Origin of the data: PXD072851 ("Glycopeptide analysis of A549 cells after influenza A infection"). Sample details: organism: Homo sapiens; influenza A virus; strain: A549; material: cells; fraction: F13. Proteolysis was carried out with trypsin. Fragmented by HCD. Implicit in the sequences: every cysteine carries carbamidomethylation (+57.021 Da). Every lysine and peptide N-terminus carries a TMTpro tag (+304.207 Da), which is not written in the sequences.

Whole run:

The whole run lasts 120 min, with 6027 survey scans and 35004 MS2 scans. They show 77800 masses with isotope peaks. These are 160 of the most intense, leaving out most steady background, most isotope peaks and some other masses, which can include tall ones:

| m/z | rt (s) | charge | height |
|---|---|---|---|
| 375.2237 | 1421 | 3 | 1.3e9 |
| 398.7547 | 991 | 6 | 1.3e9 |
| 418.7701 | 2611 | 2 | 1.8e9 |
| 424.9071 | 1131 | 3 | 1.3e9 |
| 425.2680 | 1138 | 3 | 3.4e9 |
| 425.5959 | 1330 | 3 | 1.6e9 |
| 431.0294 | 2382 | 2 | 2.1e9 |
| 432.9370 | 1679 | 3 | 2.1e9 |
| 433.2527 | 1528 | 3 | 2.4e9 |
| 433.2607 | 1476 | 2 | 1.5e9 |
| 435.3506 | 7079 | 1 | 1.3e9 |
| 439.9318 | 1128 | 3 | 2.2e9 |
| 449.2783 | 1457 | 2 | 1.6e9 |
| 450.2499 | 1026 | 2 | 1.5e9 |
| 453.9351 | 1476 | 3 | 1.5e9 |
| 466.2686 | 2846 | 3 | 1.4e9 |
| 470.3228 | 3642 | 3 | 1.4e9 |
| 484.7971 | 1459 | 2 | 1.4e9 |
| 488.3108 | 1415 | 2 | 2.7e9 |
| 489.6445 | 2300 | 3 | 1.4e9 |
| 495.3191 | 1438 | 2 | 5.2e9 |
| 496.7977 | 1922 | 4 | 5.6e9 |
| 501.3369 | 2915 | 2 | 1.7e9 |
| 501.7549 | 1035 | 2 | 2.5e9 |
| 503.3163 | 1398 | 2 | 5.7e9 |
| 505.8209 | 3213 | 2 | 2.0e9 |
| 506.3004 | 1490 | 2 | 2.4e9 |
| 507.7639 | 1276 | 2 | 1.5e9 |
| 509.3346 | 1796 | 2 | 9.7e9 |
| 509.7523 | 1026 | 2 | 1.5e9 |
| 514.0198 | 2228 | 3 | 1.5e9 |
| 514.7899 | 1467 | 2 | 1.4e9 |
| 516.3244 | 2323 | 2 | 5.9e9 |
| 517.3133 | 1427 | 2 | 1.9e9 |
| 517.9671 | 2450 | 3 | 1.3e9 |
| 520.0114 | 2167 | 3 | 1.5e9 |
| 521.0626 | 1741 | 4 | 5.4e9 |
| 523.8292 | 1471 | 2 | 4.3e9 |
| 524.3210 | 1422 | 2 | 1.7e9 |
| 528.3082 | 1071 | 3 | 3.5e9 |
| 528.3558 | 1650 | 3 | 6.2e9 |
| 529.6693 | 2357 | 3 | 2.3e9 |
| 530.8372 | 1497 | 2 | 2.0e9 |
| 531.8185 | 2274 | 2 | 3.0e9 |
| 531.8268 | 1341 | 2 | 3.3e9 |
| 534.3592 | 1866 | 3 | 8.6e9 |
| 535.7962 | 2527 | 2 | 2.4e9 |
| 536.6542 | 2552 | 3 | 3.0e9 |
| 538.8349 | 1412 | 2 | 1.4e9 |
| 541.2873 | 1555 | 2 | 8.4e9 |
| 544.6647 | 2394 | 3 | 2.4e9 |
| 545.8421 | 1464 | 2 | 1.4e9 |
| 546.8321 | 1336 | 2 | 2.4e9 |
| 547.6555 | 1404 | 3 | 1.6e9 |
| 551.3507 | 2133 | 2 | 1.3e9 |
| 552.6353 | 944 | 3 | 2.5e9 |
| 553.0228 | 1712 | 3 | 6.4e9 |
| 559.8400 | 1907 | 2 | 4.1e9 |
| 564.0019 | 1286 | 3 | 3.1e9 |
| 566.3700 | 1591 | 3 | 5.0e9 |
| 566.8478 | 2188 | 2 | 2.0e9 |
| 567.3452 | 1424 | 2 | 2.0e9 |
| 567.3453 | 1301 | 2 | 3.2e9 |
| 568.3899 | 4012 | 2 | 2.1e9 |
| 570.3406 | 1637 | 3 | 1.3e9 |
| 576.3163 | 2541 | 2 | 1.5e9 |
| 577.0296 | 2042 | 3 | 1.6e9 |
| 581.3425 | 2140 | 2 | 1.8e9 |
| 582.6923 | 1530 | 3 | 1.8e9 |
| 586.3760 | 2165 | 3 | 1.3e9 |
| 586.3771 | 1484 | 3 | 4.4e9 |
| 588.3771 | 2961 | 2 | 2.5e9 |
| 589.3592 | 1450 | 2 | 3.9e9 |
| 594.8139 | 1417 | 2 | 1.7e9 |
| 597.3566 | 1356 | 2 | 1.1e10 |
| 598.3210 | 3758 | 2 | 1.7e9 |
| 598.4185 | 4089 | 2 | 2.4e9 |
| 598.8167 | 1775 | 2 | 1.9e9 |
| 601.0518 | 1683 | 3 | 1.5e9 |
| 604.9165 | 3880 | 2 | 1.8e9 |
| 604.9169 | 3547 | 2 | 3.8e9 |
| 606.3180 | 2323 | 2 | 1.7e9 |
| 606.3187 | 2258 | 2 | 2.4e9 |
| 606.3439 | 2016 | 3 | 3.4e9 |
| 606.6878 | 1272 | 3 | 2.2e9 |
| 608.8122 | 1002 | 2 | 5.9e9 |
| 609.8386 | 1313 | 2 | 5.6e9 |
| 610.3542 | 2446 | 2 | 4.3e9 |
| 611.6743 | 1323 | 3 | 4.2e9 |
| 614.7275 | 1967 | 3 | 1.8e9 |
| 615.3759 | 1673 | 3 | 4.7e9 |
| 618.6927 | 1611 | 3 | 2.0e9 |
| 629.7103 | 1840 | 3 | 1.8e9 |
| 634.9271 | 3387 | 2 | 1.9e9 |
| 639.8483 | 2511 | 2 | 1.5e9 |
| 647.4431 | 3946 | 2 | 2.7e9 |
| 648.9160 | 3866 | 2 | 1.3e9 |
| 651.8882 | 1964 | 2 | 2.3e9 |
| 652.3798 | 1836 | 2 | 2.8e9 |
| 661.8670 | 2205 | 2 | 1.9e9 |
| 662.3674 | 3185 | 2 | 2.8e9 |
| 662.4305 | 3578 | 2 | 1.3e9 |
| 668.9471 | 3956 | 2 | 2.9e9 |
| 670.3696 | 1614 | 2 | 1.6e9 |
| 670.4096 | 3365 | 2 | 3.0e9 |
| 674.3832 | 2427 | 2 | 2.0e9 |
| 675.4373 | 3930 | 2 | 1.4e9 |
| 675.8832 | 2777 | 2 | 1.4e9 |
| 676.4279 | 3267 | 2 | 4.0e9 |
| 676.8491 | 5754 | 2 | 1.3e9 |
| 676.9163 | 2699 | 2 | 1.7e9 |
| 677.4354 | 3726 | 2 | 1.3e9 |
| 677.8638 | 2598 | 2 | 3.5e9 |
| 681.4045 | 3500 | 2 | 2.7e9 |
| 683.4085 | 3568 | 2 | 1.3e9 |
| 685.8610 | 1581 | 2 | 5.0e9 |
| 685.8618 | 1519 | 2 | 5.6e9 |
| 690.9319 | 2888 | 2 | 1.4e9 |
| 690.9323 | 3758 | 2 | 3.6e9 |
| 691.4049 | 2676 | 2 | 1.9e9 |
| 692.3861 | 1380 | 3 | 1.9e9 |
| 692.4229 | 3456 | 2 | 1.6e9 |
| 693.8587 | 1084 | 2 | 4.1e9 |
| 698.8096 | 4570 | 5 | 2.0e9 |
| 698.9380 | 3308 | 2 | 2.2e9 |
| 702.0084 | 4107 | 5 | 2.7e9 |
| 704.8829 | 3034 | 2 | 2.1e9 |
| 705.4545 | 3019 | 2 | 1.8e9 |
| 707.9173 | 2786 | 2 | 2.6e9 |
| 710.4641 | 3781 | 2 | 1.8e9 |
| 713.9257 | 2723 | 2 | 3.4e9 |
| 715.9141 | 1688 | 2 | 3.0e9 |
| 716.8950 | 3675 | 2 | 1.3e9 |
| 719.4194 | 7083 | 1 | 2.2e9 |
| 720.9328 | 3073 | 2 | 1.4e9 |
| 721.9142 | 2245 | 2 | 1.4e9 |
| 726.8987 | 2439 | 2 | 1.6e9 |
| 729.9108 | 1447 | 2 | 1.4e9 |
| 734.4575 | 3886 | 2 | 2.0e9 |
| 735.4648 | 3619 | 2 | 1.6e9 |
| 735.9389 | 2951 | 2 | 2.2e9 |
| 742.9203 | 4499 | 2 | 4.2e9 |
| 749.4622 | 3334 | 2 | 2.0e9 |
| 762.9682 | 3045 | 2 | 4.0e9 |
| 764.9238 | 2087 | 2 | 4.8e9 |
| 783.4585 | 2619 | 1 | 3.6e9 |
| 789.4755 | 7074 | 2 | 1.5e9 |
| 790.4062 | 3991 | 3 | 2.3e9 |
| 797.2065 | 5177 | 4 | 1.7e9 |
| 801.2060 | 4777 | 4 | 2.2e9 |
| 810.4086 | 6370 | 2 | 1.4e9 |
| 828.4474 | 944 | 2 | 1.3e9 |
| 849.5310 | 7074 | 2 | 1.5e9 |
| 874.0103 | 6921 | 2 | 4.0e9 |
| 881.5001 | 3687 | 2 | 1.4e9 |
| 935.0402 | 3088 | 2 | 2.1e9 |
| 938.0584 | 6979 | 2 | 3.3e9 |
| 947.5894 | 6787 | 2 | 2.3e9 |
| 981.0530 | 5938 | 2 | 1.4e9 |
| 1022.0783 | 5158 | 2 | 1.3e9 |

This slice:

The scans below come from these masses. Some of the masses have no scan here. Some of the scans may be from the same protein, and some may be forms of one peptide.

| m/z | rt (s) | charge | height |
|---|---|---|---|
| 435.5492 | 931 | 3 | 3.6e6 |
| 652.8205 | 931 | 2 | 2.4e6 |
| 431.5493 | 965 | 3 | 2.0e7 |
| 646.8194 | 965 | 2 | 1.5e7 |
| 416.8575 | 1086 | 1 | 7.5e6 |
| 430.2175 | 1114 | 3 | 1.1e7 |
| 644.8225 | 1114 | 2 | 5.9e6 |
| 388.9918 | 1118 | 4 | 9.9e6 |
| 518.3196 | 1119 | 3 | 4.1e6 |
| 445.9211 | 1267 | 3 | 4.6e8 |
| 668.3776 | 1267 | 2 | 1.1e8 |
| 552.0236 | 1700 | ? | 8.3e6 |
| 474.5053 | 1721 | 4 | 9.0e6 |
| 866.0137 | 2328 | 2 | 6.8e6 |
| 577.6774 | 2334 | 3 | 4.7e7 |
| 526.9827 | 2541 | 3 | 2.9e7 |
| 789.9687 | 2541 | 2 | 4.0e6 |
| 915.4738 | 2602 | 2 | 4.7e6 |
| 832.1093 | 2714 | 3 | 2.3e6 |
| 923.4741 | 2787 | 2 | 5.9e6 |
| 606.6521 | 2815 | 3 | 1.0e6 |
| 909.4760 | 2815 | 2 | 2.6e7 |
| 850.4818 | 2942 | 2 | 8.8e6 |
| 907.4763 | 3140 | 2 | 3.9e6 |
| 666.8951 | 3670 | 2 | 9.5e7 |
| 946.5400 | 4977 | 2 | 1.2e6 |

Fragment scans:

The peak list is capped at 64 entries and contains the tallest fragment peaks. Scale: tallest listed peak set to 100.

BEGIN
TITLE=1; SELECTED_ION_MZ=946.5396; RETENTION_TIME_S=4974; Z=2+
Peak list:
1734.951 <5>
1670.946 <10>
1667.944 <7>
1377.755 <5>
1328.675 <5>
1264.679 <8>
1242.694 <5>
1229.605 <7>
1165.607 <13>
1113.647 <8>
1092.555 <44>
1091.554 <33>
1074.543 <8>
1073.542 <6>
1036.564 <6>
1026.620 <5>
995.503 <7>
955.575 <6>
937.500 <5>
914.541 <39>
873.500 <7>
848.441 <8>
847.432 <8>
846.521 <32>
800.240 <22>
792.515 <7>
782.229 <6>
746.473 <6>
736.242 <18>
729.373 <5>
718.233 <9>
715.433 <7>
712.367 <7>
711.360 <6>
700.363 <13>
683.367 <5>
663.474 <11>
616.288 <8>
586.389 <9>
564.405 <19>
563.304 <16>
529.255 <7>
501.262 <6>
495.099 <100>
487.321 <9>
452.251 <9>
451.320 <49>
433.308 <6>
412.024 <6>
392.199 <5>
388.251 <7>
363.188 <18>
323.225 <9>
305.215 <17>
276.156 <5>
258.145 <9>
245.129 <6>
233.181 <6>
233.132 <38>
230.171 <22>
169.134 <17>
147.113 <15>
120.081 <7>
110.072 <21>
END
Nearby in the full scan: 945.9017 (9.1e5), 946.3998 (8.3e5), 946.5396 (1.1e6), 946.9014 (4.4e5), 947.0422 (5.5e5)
First choice: M(ox)VVESAYEVIK
Probability correct: 0.99
From: L-lactate dehydrogenase B chain (LDHB, P07195)
Peak annotations:
305.22 → cleaved tag
433.31 → y1-H2O+
451.32 → y1+
452.25 → b1+
487.32 → b2-CH4SO+
564.41 → y2+
586.39 → b3-CH4SO+
663.47 → y3+
715.43 → b4-CH4SO+
792.52 → y4+
873.50 → b6-CH4SO+
914.54 → parent-CH4SO++
937.50 → b6+
955.58 → y5+
1026.62 → y6+
1036.56 → b7-CH4SO+
1113.65 → y7+
1165.61 → b8-CH4SO+
1229.61 → b8+
1242.69 → y8+
1264.68 → b9-CH4SO+
1328.68 → b9+
1377.76 → b10-CH4SO+

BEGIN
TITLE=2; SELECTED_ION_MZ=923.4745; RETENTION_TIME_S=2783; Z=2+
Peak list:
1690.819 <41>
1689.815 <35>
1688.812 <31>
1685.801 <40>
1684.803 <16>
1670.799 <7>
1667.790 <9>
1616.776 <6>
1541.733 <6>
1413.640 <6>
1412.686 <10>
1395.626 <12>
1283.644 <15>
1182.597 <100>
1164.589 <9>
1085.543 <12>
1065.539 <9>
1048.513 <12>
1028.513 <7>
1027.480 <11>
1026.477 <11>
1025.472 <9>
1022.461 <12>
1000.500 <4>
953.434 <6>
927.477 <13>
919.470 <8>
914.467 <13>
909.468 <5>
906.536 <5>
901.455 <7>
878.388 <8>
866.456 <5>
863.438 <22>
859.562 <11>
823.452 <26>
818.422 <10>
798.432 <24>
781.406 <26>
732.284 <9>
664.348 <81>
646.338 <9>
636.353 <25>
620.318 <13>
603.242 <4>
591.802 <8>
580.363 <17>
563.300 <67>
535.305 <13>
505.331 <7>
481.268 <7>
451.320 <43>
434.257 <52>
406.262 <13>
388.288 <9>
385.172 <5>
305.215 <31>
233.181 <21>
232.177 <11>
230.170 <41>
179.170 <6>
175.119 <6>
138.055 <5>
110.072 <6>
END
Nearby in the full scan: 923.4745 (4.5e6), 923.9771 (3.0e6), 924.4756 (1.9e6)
First choice: EETPGTEW(diox)EK
Probability correct: 0.90
From: Clathrin light chain B (CLTB, P09497)
Peak annotations:
305.22 → cleaved tag
385.17 → internal ETPG
406.26 → a1+
434.26 → b1+
451.32 → y1+
535.31 → a2+
563.30 → b2+
580.36 → y2+
591.80 → y7++
603.24 → internal PGTEW(diox)
636.35 → a3+
646.34 → b3-H2O+
664.35 → b3+
732.28 → internal PGTEW(diox)E
781.41 → y3-NH3+
798.43 → y3+
818.42 → b5+
901.46 → b6-H2O+
909.47 → y4-H2O+
914.47 → parent-H2O++
919.47 → b6+
927.48 → y4+
1028.51 → y5+
1048.51 → b7+
1085.54 → y6+
1164.59 → y7-H2O+
1182.60 → y7+
1283.64 → y8+
1395.63 → b9+
1412.69 → y9+

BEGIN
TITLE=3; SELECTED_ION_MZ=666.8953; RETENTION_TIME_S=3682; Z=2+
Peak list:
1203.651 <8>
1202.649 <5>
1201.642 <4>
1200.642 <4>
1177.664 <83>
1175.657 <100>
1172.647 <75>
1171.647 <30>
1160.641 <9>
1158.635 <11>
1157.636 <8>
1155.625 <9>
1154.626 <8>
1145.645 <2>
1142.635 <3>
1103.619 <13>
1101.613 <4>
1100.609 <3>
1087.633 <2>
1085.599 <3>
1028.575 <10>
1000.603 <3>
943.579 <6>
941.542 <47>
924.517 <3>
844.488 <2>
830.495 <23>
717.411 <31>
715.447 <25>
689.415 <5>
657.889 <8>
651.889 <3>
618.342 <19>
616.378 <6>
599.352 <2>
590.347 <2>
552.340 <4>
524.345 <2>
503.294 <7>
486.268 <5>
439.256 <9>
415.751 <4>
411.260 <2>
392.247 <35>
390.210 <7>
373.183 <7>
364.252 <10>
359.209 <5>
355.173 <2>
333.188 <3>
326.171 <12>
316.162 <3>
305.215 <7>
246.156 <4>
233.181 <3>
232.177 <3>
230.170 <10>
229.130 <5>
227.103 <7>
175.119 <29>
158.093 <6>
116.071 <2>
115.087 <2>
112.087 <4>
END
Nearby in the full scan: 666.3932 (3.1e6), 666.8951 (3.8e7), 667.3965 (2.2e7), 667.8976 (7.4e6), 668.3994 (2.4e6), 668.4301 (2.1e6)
First choice: SPEVLLGSAR
Probability correct: 0.99
From: Cyclin-dependent kinase 1 (CDK1, P06493)
Peak annotations:
112.09 → imm. R-NH3
158.09 → y1-NH3+
175.12 → y1+
229.13 → y2-NH3+
246.16 → y2+
305.22 → cleaved tag
316.16 → y3-NH3+
326.17 → internal PEV
333.19 → y3+
364.25 → a1+
373.18 → y4-NH3+
390.21 → y4+
392.25 → b1+
439.26 → internal PEVL
486.27 → y5-NH3+
503.29 → y5+
552.34 → internal PEVLL
590.35 → a3+
599.35 → y6-NH3+
616.38 → y6+
618.34 → b3+
657.89 → parent-H2O++
689.42 → a4+
715.45 → y7+
717.41 → b4+
830.50 → b5+
844.49 → y8+
924.52 → y9-NH3+
941.54 → y9+
943.58 → b6+
1000.60 → b7+
1087.63 → b8+

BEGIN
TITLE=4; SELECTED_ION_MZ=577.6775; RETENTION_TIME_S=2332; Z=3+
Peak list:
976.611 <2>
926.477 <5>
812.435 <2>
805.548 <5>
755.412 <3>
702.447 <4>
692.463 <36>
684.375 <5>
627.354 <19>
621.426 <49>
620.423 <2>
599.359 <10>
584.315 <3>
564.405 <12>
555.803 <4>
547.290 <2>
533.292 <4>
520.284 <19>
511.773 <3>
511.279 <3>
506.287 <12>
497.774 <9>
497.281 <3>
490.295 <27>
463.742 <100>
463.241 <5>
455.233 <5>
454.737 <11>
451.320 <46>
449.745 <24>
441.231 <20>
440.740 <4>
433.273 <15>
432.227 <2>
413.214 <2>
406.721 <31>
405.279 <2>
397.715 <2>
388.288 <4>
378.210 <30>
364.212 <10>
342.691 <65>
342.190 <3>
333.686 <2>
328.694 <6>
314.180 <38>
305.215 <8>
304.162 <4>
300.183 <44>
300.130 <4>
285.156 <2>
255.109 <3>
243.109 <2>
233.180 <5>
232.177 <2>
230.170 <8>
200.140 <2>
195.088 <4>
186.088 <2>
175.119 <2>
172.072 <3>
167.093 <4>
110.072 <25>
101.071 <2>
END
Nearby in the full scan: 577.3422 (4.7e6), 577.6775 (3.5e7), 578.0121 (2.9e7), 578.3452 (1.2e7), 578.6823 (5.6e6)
First choice: QGHGAGNLAGLK
Probability correct: 0.99
From: Amino acid transporter heavy chain SLC3A2 (SLC3A2, P08195)
Peak annotations:
101.07 → imm. Q
110.07 → imm. H
167.09 → internal GH-CO
172.07 → internal GN
186.09 → internal GAG
195.09 → internal GH
243.11 → internal AGN
285.16 → internal GNL
300.13 → internal GAGN
305.22 → cleaved tag
314.18 → b3++
333.69 → b4-H2O++
342.69 → b4++
378.21 → b5++
397.72 → b6-H2O++
405.28 → a1+
406.72 → b6++
433.27 → b1+
451.32 → y1+
454.74 → b7-H2O++
455.23 → b7-NH3++
463.74 → b7++
490.30 → b2+
511.28 → b8-H2O++
511.77 → b8-NH3++
520.28 → b8++
547.29 → b9-NH3++
555.80 → b9++
564.41 → y2+
584.32 → b10++
599.36 → a3+
621.43 → y3+
627.35 → b3+
684.38 → b4+
692.46 → y4+
755.41 → b5+
805.55 → y5+
812.44 → b6+
926.48 → b7+
976.61 → y7+

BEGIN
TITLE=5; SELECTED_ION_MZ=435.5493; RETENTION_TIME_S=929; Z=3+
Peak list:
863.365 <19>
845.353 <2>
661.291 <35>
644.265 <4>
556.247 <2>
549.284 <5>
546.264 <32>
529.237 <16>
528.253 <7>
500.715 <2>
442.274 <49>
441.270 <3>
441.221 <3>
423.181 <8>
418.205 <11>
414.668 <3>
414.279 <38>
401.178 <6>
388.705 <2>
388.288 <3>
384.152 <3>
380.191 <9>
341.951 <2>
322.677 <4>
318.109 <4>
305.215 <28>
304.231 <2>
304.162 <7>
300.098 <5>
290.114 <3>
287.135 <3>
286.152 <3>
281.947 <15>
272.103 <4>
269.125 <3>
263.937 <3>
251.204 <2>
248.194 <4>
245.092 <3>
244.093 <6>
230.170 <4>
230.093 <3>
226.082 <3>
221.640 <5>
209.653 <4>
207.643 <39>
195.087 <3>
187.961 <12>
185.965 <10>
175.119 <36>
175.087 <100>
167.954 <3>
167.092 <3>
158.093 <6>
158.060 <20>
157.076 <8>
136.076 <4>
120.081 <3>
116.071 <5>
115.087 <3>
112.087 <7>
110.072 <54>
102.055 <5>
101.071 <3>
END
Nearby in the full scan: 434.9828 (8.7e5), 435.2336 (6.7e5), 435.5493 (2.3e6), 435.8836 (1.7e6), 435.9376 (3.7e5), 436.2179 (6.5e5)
First choice: HW(ox)DQNER
Probability correct: 0.90
From: Amino acid transporter heavy chain SLC3A2 (SLC3A2, P08195)
Peak annotations:
101.07 → imm. Q
102.06 → imm. E
110.07 → imm. H
112.09 → imm. R-NH3
158.09 → y1-NH3+
175.12 → y1+
221.64 → b1++
244.09 → internal DQ
286.15 → y2-H2O+
287.14 → y2-NH3+
290.11 → internal W(ox)D-CO
304.16 → y2+
305.22 → cleaved tag
318.11 → internal W(ox)D
322.68 → b2++
380.19 → b3++
401.18 → y3-NH3+
414.28 → a1+
418.21 → y3+
423.18 → y6-H2O++
442.27 → b1+
528.25 → y4-H2O+
529.24 → y4-NH3+
546.26 → y4+
644.27 → y5-NH3+
661.29 → y5+
845.35 → y6-H2O+
863.37 → y6+

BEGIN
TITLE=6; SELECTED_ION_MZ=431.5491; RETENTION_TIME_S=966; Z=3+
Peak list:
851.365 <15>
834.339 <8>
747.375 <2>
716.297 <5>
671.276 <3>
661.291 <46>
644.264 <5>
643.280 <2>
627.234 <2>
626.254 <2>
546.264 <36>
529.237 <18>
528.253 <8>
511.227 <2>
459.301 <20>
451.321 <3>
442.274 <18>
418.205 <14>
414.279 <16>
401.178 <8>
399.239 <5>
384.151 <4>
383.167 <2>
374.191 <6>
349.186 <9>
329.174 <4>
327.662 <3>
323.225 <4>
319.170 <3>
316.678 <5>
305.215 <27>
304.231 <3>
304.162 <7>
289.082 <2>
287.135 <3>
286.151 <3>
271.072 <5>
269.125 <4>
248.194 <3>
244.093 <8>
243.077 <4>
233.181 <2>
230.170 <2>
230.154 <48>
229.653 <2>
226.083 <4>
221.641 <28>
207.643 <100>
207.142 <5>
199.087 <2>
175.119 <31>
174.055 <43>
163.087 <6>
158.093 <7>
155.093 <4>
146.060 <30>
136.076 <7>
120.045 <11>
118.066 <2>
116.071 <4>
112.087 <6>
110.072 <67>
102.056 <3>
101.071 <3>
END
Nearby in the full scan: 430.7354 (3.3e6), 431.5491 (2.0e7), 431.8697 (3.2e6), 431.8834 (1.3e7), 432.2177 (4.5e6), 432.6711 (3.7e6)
Relative to scan 5, this peptide measures about 12.00 Da lighter. The peaks in common include that scan's b1+, b1++, y1+, y2+, y3+, y4+ and y5+. Moved by the same mass, divided by the ion's charge: scan 5's b2++ to 316.68, b3++ to 374.19, y6+ to 851.37.
First choice: HW(kyn)DQNER
Probability correct: 0.90
From: Amino acid transporter heavy chain SLC3A2 (SLC3A2, P08195)
Peak annotations:
101.07 → imm. Q
102.06 → imm. E
110.07 → imm. H
112.09 → imm. R-NH3
158.09 → y1-NH3+
175.12 → y1+
221.64 → b1++
244.09 → internal DQ
286.15 → y2-H2O+
287.14 → y2-NH3+
304.16 → y2+
305.22 → cleaved tag
316.68 → b2++
374.19 → b3++
401.18 → y3-NH3+
414.28 → a1+
418.21 → y3+
442.27 → b1+
528.25 → y4-H2O+
529.24 → y4-NH3+
546.26 → y4+
643.28 → y5-H2O+
644.26 → y5-NH3+
661.29 → y5+
747.38 → b3+
834.34 → y6-NH3+
851.37 → y6+

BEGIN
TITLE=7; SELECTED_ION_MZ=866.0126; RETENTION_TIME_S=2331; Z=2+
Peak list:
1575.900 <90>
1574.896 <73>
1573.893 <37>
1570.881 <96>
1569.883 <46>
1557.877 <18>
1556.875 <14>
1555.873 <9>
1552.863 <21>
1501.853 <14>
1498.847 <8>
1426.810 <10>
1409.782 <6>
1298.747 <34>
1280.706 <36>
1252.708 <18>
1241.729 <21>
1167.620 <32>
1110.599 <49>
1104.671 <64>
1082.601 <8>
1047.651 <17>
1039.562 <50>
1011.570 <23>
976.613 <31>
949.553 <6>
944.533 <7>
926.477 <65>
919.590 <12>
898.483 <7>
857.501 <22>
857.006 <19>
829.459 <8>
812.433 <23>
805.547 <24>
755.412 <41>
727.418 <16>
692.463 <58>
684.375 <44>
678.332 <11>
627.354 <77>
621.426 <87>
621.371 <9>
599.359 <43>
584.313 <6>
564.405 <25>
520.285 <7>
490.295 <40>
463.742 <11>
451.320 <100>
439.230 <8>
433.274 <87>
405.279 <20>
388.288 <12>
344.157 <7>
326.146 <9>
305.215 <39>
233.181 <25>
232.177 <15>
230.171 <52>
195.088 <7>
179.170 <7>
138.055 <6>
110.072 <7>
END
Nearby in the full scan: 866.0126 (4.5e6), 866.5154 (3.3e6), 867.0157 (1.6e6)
The same neutral mass as scan 4, in a different charge state and at about the same time. Shared peaks include scan 4's b8++, b10++, y1+, y2+, y3+, y4+, y5+ and y7+.
First choice: QGHGAGNLAGLK
Probability correct: 0.99
From: Amino acid transporter heavy chain SLC3A2 (SLC3A2, P08195)
Peak annotations:
110.07 → imm. H
195.09 → internal GH
305.22 → cleaved tag
405.28 → a1+
433.27 → b1+
451.32 → y1+
463.74 → b7++
490.30 → b2+
520.29 → b8++
564.41 → y2+
584.31 → b10++
599.36 → a3+
621.37 → y10++
621.43 → y3+
627.35 → b3+
684.38 → b4+
692.46 → y4+
727.42 → a5+
755.41 → b5+
805.55 → y5+
812.43 → b6+
857.01 → parent-H2O++
857.50 → parent-NH3++
898.48 → a7+
919.59 → y6+
926.48 → b7+
976.61 → y7+
1011.57 → a8+
1039.56 → b8+
1047.65 → y8+
1082.60 → a9+
1104.67 → y9+
1110.60 → b9+
1167.62 → b10+
1241.73 → y10+
1252.71 → a11+
1280.71 → b11+
1298.75 → y11+

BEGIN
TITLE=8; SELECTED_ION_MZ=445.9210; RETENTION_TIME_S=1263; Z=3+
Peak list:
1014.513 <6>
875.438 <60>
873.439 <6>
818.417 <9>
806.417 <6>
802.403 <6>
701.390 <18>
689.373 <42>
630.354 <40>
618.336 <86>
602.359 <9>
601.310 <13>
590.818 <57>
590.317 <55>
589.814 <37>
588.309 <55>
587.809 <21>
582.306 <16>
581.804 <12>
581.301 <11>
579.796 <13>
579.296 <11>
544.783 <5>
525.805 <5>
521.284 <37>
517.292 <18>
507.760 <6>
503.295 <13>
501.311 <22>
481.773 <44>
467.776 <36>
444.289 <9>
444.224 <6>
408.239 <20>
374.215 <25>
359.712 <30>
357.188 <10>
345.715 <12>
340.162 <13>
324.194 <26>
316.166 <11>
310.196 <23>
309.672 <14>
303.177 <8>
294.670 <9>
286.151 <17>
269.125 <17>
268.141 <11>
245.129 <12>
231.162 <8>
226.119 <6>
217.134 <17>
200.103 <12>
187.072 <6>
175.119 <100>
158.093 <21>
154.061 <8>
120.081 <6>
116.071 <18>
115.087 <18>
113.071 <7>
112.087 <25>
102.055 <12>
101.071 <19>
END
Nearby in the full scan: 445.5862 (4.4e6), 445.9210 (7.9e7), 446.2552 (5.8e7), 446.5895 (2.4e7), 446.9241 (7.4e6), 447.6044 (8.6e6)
First choice: RGEAPFAQR
Probability correct: 0.99
From: Cytochrome c oxidase assembly factor 3 homolog, mitochondrial (COA3, Q9Y2R0)
Peak annotations:
101.07 → imm. Q
102.06 → imm. E
112.09 → imm. R-NH3
120.08 → imm. F
158.09 → y1-NH3+
175.12 → y1+
187.07 → internal GE
200.10 → internal AQ
217.13 → internal PF-CO
231.16 → b1++
245.13 → internal PF
286.15 → y2-NH3+
303.18 → y2+
309.67 → y5++
316.17 → internal APF
324.19 → b3++
357.19 → y3-NH3+
359.71 → b4++
374.22 → y3+
408.24 → b5++
444.22 → internal PFAQ
481.77 → b6++
501.31 → b2-NH3+
517.29 → b7++
521.28 → y4+
601.31 → y5-NH3+
618.34 → y5+
630.35 → b3-NH3+
689.37 → y6+
701.39 → b4-NH3+
818.42 → y7+
875.44 → y8+

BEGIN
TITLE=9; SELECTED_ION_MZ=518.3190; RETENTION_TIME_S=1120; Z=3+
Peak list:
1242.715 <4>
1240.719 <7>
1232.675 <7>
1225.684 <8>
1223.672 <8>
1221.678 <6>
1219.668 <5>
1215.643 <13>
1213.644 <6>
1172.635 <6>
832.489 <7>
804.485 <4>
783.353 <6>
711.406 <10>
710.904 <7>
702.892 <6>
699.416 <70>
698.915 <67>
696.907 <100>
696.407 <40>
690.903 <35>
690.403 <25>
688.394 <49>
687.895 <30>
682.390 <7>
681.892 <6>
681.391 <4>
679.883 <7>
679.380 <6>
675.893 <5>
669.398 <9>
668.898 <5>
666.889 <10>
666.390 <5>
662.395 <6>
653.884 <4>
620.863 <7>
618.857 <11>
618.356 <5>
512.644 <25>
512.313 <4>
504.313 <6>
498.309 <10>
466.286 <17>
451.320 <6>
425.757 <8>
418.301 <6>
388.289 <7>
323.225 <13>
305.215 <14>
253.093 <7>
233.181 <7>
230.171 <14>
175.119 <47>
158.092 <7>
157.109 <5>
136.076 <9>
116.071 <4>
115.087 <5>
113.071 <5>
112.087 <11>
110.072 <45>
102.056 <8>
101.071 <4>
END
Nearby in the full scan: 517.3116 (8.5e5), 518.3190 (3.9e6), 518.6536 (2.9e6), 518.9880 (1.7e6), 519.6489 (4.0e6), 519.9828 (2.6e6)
First choice: LREENKR
Probability correct: 0.90
From: Protein NEDD1 (NEDD1, Q8NHV4)
Peak annotations:
102.06 → imm. E
112.09 → imm. R-NH3
157.11 → y1-H2O+
158.09 → y1-NH3+
175.12 → y1+
305.22 → cleaved tag
418.30 → b1+
425.76 → y4++
512.31 → parent-H2O+++
512.64 → parent-NH3+++
804.49 → a4+
832.49 → b4+

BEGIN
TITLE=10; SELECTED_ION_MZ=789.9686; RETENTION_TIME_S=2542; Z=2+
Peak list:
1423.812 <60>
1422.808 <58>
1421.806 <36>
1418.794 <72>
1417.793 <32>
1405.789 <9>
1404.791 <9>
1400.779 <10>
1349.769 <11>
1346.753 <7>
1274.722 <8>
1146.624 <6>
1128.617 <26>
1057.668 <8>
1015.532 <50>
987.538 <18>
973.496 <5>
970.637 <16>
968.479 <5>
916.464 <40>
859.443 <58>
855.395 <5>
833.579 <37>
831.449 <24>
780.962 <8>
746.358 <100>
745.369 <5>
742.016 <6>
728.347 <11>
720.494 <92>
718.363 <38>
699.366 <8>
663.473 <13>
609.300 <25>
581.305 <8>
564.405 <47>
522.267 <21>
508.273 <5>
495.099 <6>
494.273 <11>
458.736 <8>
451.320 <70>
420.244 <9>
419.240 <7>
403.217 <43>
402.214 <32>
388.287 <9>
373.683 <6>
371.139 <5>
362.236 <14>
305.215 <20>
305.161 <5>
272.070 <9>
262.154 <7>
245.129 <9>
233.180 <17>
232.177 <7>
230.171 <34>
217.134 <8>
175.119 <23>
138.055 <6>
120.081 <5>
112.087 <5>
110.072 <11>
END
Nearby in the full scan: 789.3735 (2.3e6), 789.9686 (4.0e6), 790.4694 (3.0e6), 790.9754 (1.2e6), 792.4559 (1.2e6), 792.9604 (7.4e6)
First choice: GCSHIGVLK
Probability correct: 0.99
From: Patatin-like phospholipase domain-containing protein 6 (PNPLA6, Q8IY17)
Peak annotations:
110.07 → imm. H
305.22 → cleaved tag
362.24 → b1+
373.68 → b4++
451.32 → y1+
458.74 → b6++
494.27 → a2+
508.27 → b7++
522.27 → b2+
564.41 → y2+
581.31 → a3+
609.30 → b3+
663.47 → y3+
718.36 → a4+
720.49 → y4+
728.35 → b4-H2O+
746.36 → b4+
780.96 → parent-H2O++
831.45 → a5+
833.58 → y5+
859.44 → b5+
916.46 → b6+
970.64 → y6+
987.54 → a7+
1015.53 → b7+
1057.67 → y7+
1128.62 → b8+

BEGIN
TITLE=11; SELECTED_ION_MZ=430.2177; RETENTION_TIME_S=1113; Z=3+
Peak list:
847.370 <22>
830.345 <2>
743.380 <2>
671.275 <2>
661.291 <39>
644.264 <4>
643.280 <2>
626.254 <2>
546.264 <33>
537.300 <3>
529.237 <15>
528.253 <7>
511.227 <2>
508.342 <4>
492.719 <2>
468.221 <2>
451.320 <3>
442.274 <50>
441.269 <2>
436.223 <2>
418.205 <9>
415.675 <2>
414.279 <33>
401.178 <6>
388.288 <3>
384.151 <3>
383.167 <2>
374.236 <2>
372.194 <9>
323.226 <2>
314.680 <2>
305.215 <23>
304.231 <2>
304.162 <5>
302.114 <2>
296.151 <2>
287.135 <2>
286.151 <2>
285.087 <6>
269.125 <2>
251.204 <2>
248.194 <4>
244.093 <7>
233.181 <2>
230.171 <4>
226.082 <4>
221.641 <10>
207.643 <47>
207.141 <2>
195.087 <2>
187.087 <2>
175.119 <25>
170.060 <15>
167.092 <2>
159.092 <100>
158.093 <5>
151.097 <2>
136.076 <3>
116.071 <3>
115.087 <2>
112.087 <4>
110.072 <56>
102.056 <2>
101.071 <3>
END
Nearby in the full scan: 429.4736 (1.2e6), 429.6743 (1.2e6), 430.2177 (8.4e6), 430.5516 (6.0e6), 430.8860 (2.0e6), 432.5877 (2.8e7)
Against scan 6, the neutral mass is about 3.99 Da lighter. Recurring here: scan 6's b1+, b1++, y1+, y2+, y3+, y4+ and y5+. Shifted by that mass, divided by the ion's charge: that scan's b2++ to 314.68, b3+ to 743.38, b3++ to 372.19, y6+ to 847.37.
First choice: HWDQNER
Probability correct: 0.99
From: Amino acid transporter heavy chain SLC3A2 (SLC3A2, P08195)
Peak annotations:
101.07 → imm. Q
102.06 → imm. E
110.07 → imm. H
112.09 → imm. R-NH3
158.09 → y1-NH3+
159.09 → imm. W
175.12 → y1+
221.64 → b1++
244.09 → internal DQ
286.15 → y2-H2O+
287.14 → y2-NH3+
302.11 → internal WD
304.16 → y2+
305.22 → cleaved tag
314.68 → b2++
372.19 → b3++
401.18 → y3-NH3+
414.28 → a1+
415.68 → y6-NH3++
418.21 → y3+
436.22 → b4++
442.27 → b1+
528.25 → y4-H2O+
529.24 → y4-NH3+
546.26 → y4+
643.28 → y5-H2O+
644.26 → y5-NH3+
661.29 → y5+
743.38 → b3+
830.35 → y6-NH3+
847.37 → y6+

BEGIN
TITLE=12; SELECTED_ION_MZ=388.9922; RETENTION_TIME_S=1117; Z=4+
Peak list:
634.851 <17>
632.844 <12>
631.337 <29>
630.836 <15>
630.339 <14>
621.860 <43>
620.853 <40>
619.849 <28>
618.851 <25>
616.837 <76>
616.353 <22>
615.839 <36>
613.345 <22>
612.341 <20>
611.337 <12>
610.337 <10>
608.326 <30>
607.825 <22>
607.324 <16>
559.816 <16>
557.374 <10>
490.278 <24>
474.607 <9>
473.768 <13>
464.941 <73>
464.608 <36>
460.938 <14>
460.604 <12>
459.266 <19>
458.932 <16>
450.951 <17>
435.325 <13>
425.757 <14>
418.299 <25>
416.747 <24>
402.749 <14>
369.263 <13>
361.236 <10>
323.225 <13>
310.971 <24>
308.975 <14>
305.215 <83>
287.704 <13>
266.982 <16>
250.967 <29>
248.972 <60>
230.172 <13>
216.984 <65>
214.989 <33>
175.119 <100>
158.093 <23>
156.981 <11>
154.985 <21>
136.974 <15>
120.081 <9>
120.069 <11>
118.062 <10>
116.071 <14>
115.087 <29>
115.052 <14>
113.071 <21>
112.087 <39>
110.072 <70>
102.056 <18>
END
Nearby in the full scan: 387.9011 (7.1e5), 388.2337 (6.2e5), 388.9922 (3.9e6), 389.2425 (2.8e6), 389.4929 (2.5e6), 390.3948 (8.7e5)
The same neutral mass as scan 9, at another charge and at about the same time. Recurring here: that scan's b1+, y1+ and y4++.
First choice: LREENKR
Probability correct: 0.99
From: Protein NEDD1 (NEDD1, Q8NHV4)
Peak annotations:
102.06 → imm. E
112.09 → imm. R-NH3
158.09 → y1-NH3+
175.12 → y1+
287.70 → b2++
305.22 → cleaved tag
361.24 → y3++
416.75 → b4++
418.30 → b1+
425.76 → y4++
473.77 → b5++
490.28 → y5++
557.37 → b2-NH3+
559.82 → y6-NH3++

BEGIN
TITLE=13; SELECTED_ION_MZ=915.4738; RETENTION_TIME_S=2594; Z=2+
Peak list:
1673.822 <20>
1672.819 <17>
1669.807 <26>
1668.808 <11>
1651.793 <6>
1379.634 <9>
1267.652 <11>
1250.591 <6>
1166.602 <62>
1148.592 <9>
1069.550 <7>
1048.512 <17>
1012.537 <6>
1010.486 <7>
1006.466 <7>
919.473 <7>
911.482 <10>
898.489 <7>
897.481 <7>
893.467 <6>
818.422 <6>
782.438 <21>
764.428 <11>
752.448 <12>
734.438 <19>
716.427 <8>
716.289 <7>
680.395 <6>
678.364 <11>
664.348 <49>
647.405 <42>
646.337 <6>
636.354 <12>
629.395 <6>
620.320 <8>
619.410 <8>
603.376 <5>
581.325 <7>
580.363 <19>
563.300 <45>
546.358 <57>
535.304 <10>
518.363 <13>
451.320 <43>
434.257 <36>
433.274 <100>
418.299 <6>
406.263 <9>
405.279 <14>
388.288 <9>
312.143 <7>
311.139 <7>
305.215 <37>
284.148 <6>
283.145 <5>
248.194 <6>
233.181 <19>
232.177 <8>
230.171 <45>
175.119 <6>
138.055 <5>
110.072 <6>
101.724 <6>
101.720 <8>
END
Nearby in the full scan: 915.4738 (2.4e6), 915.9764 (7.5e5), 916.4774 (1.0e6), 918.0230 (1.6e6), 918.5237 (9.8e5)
Against scan 2, the neutral mass is about 16.00 Da lighter. The peaks in common include that scan's b1+, b2+, b3+, b5+, b6+, b7+, y1+ and y2+. Moved by the same mass: that scan's b9+ to 1379.63, y3+ to 782.44, y4+ to 911.48, y6+ to 1069.55, y7+ to 1166.60.
First choice: EETPGTEW(ox)EK
Probability correct: 0.90
From: Clathrin light chain B (CLTB, P09497)
Peak annotations:
305.22 → cleaved tag
406.26 → a1+
434.26 → b1+
451.32 → y1+
535.30 → a2+
563.30 → b2+
580.36 → y2+
636.35 → a3+
646.34 → b3-H2O+
664.35 → b3+
716.29 → internal PGTEW(ox)E
764.43 → y3-H2O+
782.44 → y3+
818.42 → b5+
893.47 → y4-H2O+
911.48 → y4+
919.47 → b6+
1012.54 → y5+
1048.51 → b7+
1069.55 → y6+
1148.59 → y7-H2O+
1166.60 → y7+
1250.59 → b8+
1267.65 → y8+
1379.63 → b9+

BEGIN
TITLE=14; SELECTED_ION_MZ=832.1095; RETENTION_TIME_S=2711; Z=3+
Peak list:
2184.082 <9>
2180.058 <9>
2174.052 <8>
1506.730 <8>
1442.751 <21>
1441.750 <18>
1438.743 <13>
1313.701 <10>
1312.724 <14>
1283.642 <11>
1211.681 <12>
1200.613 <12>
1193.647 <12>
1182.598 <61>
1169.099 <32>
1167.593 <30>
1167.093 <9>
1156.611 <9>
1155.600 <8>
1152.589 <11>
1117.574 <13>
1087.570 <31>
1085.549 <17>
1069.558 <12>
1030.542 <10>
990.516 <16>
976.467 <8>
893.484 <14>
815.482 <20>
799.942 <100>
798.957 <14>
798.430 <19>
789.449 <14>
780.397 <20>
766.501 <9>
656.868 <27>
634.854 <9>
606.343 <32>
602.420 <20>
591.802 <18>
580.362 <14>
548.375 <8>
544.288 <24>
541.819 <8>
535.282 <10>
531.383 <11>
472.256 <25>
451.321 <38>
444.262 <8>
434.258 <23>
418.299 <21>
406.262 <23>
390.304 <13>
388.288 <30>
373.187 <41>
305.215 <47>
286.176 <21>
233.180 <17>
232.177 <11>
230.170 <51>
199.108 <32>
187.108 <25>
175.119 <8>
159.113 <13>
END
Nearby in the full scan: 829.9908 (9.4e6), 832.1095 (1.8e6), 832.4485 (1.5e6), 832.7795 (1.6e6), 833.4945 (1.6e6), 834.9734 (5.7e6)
Compared with scan 2, this peptide measures about 648.37 Da heavier. Recurring here: that scan's b1+, y1+, y2+, y3+, y6+, y7+, y7++ and y8+. Moved by the same mass: scan 2's b2+ to 1211.68 (b5+ here), b3+ to 1312.72 (b6+ here).
First choice: ESKEETPGTEW(diox)EK
Probability correct: 0.90
From: Clathrin light chain B (CLTB, P09497)
Peak annotations:
305.22 → cleaved tag
406.26 → a1+
434.26 → b1+
451.32 → y1+
541.82 → b4++
580.36 → y2+
591.80 → y7++
606.34 → b5++
656.87 → b6++
798.43 → y3+
1085.55 → y6+
1182.60 → y7+
1211.68 → b5+
1283.64 → y8+
1312.72 → b6+

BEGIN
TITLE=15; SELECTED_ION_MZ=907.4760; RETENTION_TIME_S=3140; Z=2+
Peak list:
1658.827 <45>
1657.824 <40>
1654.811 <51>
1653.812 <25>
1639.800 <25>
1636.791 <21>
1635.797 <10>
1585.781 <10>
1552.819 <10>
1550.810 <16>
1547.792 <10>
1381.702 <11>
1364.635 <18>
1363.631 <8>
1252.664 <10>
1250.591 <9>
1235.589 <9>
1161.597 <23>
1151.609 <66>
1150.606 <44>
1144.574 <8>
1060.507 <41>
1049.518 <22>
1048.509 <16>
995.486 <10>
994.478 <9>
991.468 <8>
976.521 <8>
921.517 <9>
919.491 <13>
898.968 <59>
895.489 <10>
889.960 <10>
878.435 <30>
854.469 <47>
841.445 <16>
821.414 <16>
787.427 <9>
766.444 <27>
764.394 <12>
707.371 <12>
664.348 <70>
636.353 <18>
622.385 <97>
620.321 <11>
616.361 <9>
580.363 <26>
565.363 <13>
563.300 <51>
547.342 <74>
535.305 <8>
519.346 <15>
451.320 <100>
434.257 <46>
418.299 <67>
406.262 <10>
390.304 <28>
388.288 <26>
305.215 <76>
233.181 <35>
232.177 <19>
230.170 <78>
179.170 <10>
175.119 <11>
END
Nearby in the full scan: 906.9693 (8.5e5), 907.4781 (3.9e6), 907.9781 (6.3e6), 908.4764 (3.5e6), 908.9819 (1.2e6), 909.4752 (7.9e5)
Against scan 13, the neutral mass is about 16.00 Da lighter. Recurring here: scan 13's b1+, b2+, b3+, b7+, y1+ and y2+. Shifted by that mass: scan 13's b9+ to 1363.63, y3+ to 766.44, y4+ to 895.49, y7+ to 1150.61.
First choice: EETPGTEWEK
Probability correct: 0.99
From: Clathrin light chain B (CLTB, P09497)
Peak annotations:
305.22 → cleaved tag
406.26 → a1+
434.26 → b1+
451.32 → y1+
535.31 → a2+
563.30 → b2+
580.36 → y2+
636.35 → a3+
664.35 → b3+
766.44 → y3+
895.49 → y4+
898.97 → parent-NH3++
1048.51 → b7+
1150.61 → y7+
1363.63 → b9+

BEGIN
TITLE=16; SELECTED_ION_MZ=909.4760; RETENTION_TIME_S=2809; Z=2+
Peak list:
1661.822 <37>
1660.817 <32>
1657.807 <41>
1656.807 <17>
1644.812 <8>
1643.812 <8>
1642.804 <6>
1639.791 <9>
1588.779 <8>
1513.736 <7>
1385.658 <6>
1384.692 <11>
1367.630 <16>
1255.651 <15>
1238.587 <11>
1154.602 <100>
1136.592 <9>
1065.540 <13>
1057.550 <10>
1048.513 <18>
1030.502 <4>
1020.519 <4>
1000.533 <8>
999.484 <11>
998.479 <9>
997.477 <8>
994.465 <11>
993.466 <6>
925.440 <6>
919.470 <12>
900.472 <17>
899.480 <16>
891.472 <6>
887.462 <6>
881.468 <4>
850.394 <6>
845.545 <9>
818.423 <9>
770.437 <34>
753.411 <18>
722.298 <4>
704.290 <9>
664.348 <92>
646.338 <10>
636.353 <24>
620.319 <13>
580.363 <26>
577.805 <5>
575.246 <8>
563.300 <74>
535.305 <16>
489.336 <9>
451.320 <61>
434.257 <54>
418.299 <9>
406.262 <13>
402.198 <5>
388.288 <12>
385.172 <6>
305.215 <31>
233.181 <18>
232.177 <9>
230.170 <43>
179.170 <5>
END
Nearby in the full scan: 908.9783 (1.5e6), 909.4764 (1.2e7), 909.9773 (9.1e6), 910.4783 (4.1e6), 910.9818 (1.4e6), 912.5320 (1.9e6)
Against scan 15, this peptide measures about 4.00 Da heavier. Shared peaks include that scan's b1+, b2+, b3+, b7+, y1+ and y2+. Shifted by that mass: that scan's b9+ to 1367.63, y3+ to 770.44, y4+ to 899.48, y7+ to 1154.60.
First choice: EETPGTEW(kyn)EK
Probability correct: 0.90
From: Clathrin light chain B (CLTB, P09497)
Peak annotations:
305.22 → cleaved tag
385.17 → internal ETPG
406.26 → a1+
434.26 → b1+
451.32 → y1+
535.31 → a2+
563.30 → b2+
575.25 → internal PGTEW(kyn)
577.81 → y7++
580.36 → y2+
636.35 → a3+
646.34 → b3-H2O+
664.35 → b3+
704.29 → internal PGTEW(kyn)E
753.41 → y3-NH3+
770.44 → y3+
818.42 → b5+
881.47 → y4-H2O+
891.47 → a6+
899.48 → y4+
900.47 → parent-H2O++
919.47 → b6+
1000.53 → y5+
1020.52 → a7+
1030.50 → b7-H2O+
1048.51 → b7+
1057.55 → y6+
1136.59 → y7-H2O+
1154.60 → y7+
1238.59 → b8+
1255.65 → y8+
1367.63 → b9+
1384.69 → y9+

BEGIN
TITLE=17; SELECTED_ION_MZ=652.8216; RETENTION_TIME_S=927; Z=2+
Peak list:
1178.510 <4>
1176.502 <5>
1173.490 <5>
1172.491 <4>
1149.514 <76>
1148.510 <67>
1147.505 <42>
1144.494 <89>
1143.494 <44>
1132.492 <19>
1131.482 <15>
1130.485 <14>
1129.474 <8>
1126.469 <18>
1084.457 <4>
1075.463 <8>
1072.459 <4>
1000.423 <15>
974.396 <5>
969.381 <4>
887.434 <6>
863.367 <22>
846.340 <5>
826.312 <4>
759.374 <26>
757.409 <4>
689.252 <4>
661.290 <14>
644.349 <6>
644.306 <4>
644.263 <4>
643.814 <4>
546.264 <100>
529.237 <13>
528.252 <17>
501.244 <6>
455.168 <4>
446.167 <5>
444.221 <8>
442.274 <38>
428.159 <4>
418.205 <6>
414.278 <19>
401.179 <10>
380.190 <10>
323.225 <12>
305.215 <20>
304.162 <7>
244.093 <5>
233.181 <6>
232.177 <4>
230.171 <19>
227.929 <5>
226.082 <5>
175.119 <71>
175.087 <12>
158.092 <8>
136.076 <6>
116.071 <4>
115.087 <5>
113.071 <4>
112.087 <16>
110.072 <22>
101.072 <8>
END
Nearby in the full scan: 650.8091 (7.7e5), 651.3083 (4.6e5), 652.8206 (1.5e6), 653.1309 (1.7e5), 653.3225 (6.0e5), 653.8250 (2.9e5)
Same neutral mass as scan 5, at another charge and at about the same time. The peaks in common include that scan's b1+, y1+, y2+, y3+, y4+, y5+ and y6+.
First choice: HW(ox)DQNER
Probability correct: 0.90
From: Amino acid transporter heavy chain SLC3A2 (SLC3A2, P08195)
Peak annotations:
101.07 → imm. Q
110.07 → imm. H
112.09 → imm. R-NH3
158.09 → y1-NH3+
175.12 → y1+
244.09 → internal DQ
304.16 → y2+
305.22 → cleaved tag
401.18 → y3-NH3+
414.28 → a1+
418.21 → y3+
442.27 → b1+
444.22 → b4++
446.17 → internal W(ox)DQ
501.24 → b5++
528.25 → y4-H2O+
529.24 → y4-NH3+
546.26 → y4+
643.81 → parent-H2O++
644.26 → y5-NH3+
644.31 → parent-NH3++
644.35 → b2+
661.29 → y5+
759.37 → b3+
846.34 → y6-NH3+
863.37 → y6+
887.43 → b4+

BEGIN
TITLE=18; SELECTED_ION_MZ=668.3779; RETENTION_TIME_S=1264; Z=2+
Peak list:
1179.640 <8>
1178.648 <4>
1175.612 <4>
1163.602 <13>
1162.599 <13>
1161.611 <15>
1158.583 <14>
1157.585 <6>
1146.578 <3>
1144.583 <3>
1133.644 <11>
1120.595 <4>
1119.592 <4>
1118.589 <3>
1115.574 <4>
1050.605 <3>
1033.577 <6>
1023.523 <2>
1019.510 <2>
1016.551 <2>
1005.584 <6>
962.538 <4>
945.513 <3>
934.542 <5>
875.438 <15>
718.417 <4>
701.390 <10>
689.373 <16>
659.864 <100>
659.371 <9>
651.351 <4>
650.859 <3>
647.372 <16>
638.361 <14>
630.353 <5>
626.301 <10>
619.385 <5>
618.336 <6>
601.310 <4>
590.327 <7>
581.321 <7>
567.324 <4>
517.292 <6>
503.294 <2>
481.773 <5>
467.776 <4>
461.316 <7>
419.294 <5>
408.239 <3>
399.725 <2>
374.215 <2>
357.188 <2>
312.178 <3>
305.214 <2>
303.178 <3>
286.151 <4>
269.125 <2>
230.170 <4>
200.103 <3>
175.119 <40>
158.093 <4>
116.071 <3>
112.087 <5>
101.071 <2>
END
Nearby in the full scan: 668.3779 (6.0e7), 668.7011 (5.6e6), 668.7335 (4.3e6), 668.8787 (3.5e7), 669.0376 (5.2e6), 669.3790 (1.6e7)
The same neutral mass as scan 8, in a different charge state and at about the same time. Recurring here: scan 8's b6++, b7++, y1+, y2+, y3+, y5+, y6+ and y8+.
First choice: RGEAPFAQR
Probability correct: 0.99
From: Cytochrome c oxidase assembly factor 3 homolog, mitochondrial (COA3, Q9Y2R0)
Peak annotations:
101.07 → imm. Q
112.09 → imm. R-NH3
158.09 → y1-NH3+
175.12 → y1+
200.10 → internal AQ
286.15 → y2-NH3+
303.18 → y2+
305.21 → cleaved tag
357.19 → y3-NH3+
374.22 → y3+
399.73 → b5-NH3++
408.24 → b5++
461.32 → b1+
481.77 → b6++
517.29 → b7++
581.32 → b8++
601.31 → y5-NH3+
618.34 → y5+
619.39 → a3+
630.35 → b3-NH3+
659.37 → parent-H2O++
659.86 → parent-NH3++
689.37 → y6+
701.39 → b4-NH3+
718.42 → b4+
875.44 → y8+
934.54 → a6+
945.51 → b6-NH3+
962.54 → b6+
1005.58 → a7+
1016.55 → b7-NH3+
1033.58 → b7+

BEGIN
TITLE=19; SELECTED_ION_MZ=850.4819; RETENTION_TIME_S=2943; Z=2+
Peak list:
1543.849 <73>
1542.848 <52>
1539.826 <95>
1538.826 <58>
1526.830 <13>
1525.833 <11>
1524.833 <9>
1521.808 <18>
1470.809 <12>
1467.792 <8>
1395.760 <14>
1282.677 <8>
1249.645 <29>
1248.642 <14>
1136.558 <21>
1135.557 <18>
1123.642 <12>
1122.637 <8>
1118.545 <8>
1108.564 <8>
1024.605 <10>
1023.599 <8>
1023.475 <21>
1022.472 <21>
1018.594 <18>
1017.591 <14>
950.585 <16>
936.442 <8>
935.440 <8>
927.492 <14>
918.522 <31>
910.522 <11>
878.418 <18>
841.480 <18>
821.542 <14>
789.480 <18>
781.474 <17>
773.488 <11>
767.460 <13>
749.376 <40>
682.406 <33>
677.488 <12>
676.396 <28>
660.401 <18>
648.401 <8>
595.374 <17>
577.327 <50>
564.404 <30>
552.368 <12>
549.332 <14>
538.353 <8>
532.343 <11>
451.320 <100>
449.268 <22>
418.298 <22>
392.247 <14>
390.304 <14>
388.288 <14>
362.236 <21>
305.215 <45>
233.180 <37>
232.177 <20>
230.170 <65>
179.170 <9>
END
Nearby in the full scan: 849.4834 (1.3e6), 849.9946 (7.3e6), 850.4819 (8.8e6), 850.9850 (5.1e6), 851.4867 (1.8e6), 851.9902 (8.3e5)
First choice: GSQGDEGSLLK isolated at M+1
Probability correct: 0.90
Other possibilities: INQLCSQTK [0.05]
More than one sequence is compatible with the scan.
From: WD repeat-containing protein 62 (WDR62, O43379)
Peak annotations, assuming the first:
305.22 → cleaved tag
362.24 → b1+
449.27 → b2+
451.32 → y1+
549.33 → a3+
564.40 → y2+
577.33 → b3+
677.49 → y3+
749.38 → b5+
821.54 → y5+
878.42 → b6+
935.44 → b7+
936.44 → b7+ M+1
950.59 → y6+
1022.47 → b8+
1023.48 → b8+ M+1
1122.64 → y8+
1123.64 → y8+ M+1
1135.56 → b9+
1136.56 → b9+ M+1
1248.64 → b10+
1249.65 → b10+ M+1
Probable second peptide in the scan: SGQVLEVSGSK, charge 2, m/z 850.00; its peaks: y2+ 538.35, y3+ 595.37, b4+ 676.40, y4+ 682.41, y5+ 781.47, b5+ 789.48, y6+ 910.52, b6+ 918.52, b7+ 1017.59, y7+ 1023.60

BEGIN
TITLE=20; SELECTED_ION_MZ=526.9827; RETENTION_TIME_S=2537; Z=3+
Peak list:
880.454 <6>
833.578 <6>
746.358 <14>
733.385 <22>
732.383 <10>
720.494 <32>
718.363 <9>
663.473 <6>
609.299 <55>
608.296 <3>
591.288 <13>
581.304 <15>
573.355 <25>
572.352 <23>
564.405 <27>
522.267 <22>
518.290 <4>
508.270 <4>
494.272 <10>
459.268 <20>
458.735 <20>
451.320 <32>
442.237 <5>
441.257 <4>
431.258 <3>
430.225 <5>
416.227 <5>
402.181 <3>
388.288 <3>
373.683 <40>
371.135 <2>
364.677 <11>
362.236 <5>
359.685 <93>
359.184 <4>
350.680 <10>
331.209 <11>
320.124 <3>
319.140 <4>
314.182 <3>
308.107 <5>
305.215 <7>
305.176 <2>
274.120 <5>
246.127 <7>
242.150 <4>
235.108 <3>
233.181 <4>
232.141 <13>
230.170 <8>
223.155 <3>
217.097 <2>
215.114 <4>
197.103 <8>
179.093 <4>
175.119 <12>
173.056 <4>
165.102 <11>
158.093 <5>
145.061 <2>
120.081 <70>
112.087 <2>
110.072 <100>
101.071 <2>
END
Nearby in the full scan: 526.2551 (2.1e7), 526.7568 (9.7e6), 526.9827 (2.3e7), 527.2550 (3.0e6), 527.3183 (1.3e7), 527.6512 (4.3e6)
Same neutral mass as scan 10, at another charge and at about the same time. Shared peaks include scan 10's b4++, b6++, b7++, y1+, y2+, y3+, y4+ and y5+.
First choice: GCSHIGVLK
Probability correct: 0.99
From: Patatin-like phospholipase domain-containing protein 6 (PNPLA6, Q8IY17)
Peak annotations:
110.07 → imm. H
305.22 → cleaved tag
362.24 → b1+
364.68 → b4-H2O++
373.68 → b4++
430.23 → b5++
451.32 → y1+
458.74 → b6++
494.27 → a2+
508.27 → b7++
522.27 → b2+
564.41 → y2+
581.30 → a3+
591.29 → b3-H2O+
609.30 → b3+
663.47 → y3+
718.36 → a4+
720.49 → y4+
746.36 → b4+
833.58 → y5+

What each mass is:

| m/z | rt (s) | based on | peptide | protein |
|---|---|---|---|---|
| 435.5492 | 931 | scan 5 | HW(ox)DQNER | SLC3A2 |
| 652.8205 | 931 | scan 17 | HW(ox)DQNER | SLC3A2 |
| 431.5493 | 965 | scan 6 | HW(kyn)DQNER | SLC3A2 |
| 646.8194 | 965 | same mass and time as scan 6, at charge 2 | HW(kyn)DQNER | SLC3A2 |
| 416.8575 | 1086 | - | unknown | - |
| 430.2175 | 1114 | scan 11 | HWDQNER | SLC3A2 |
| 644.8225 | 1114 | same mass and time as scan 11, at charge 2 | HWDQNER | SLC3A2 |
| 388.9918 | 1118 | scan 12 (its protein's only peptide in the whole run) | LREENKR | NEDD1 (rests on one peptide) |
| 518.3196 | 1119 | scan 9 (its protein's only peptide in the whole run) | LREENKR | NEDD1 (rests on one peptide) |
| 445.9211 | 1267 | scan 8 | RGEAPFAQR | COA3 |
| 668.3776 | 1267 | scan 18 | RGEAPFAQR | COA3 |
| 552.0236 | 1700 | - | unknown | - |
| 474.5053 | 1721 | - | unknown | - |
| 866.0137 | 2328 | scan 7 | QGHGAGNLAGLK | SLC3A2 |
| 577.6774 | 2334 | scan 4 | QGHGAGNLAGLK | SLC3A2 |
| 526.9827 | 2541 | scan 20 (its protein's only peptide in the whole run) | GCSHIGVLK | PNPLA6 (rests on one peptide) |
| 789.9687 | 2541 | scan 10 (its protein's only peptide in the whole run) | GCSHIGVLK | PNPLA6 (rests on one peptide) |
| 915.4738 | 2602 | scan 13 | EETPGTEW(ox)EK | CLTB |
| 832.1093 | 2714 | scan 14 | ESKEETPGTEW(diox)EK | CLTB |
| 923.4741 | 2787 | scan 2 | EETPGTEW(diox)EK | CLTB |
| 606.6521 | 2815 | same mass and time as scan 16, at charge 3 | EETPGTEW(kyn)EK | CLTB |
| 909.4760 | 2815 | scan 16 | EETPGTEW(kyn)EK | CLTB |
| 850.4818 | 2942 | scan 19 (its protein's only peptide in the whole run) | GSQGDEGSLLK isolated at M+1 | WDR62 (rests on one peptide) |
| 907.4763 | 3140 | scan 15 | EETPGTEWEK | CLTB |
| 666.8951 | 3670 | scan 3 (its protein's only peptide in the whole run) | SPEVLLGSAR | CDK1 (rests on one peptide) |
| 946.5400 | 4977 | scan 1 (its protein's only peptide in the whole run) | M(ox)VVESAYEVIK | LDHB (rests on one peptide) |

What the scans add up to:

- Scans 2, 13, 14, 15 and 16: 2 peptides of Clathrin light chain B (CLTB, P09497). These scans cover residues 182-194 of its 229 residues.
- Scans 4, 5, 6, 7, 11 and 17: 2 peptides of Amino acid transporter heavy chain SLC3A2 (SLC3A2, P08195). These scans cover residues 234-245 and 556-562 of its 630 residues.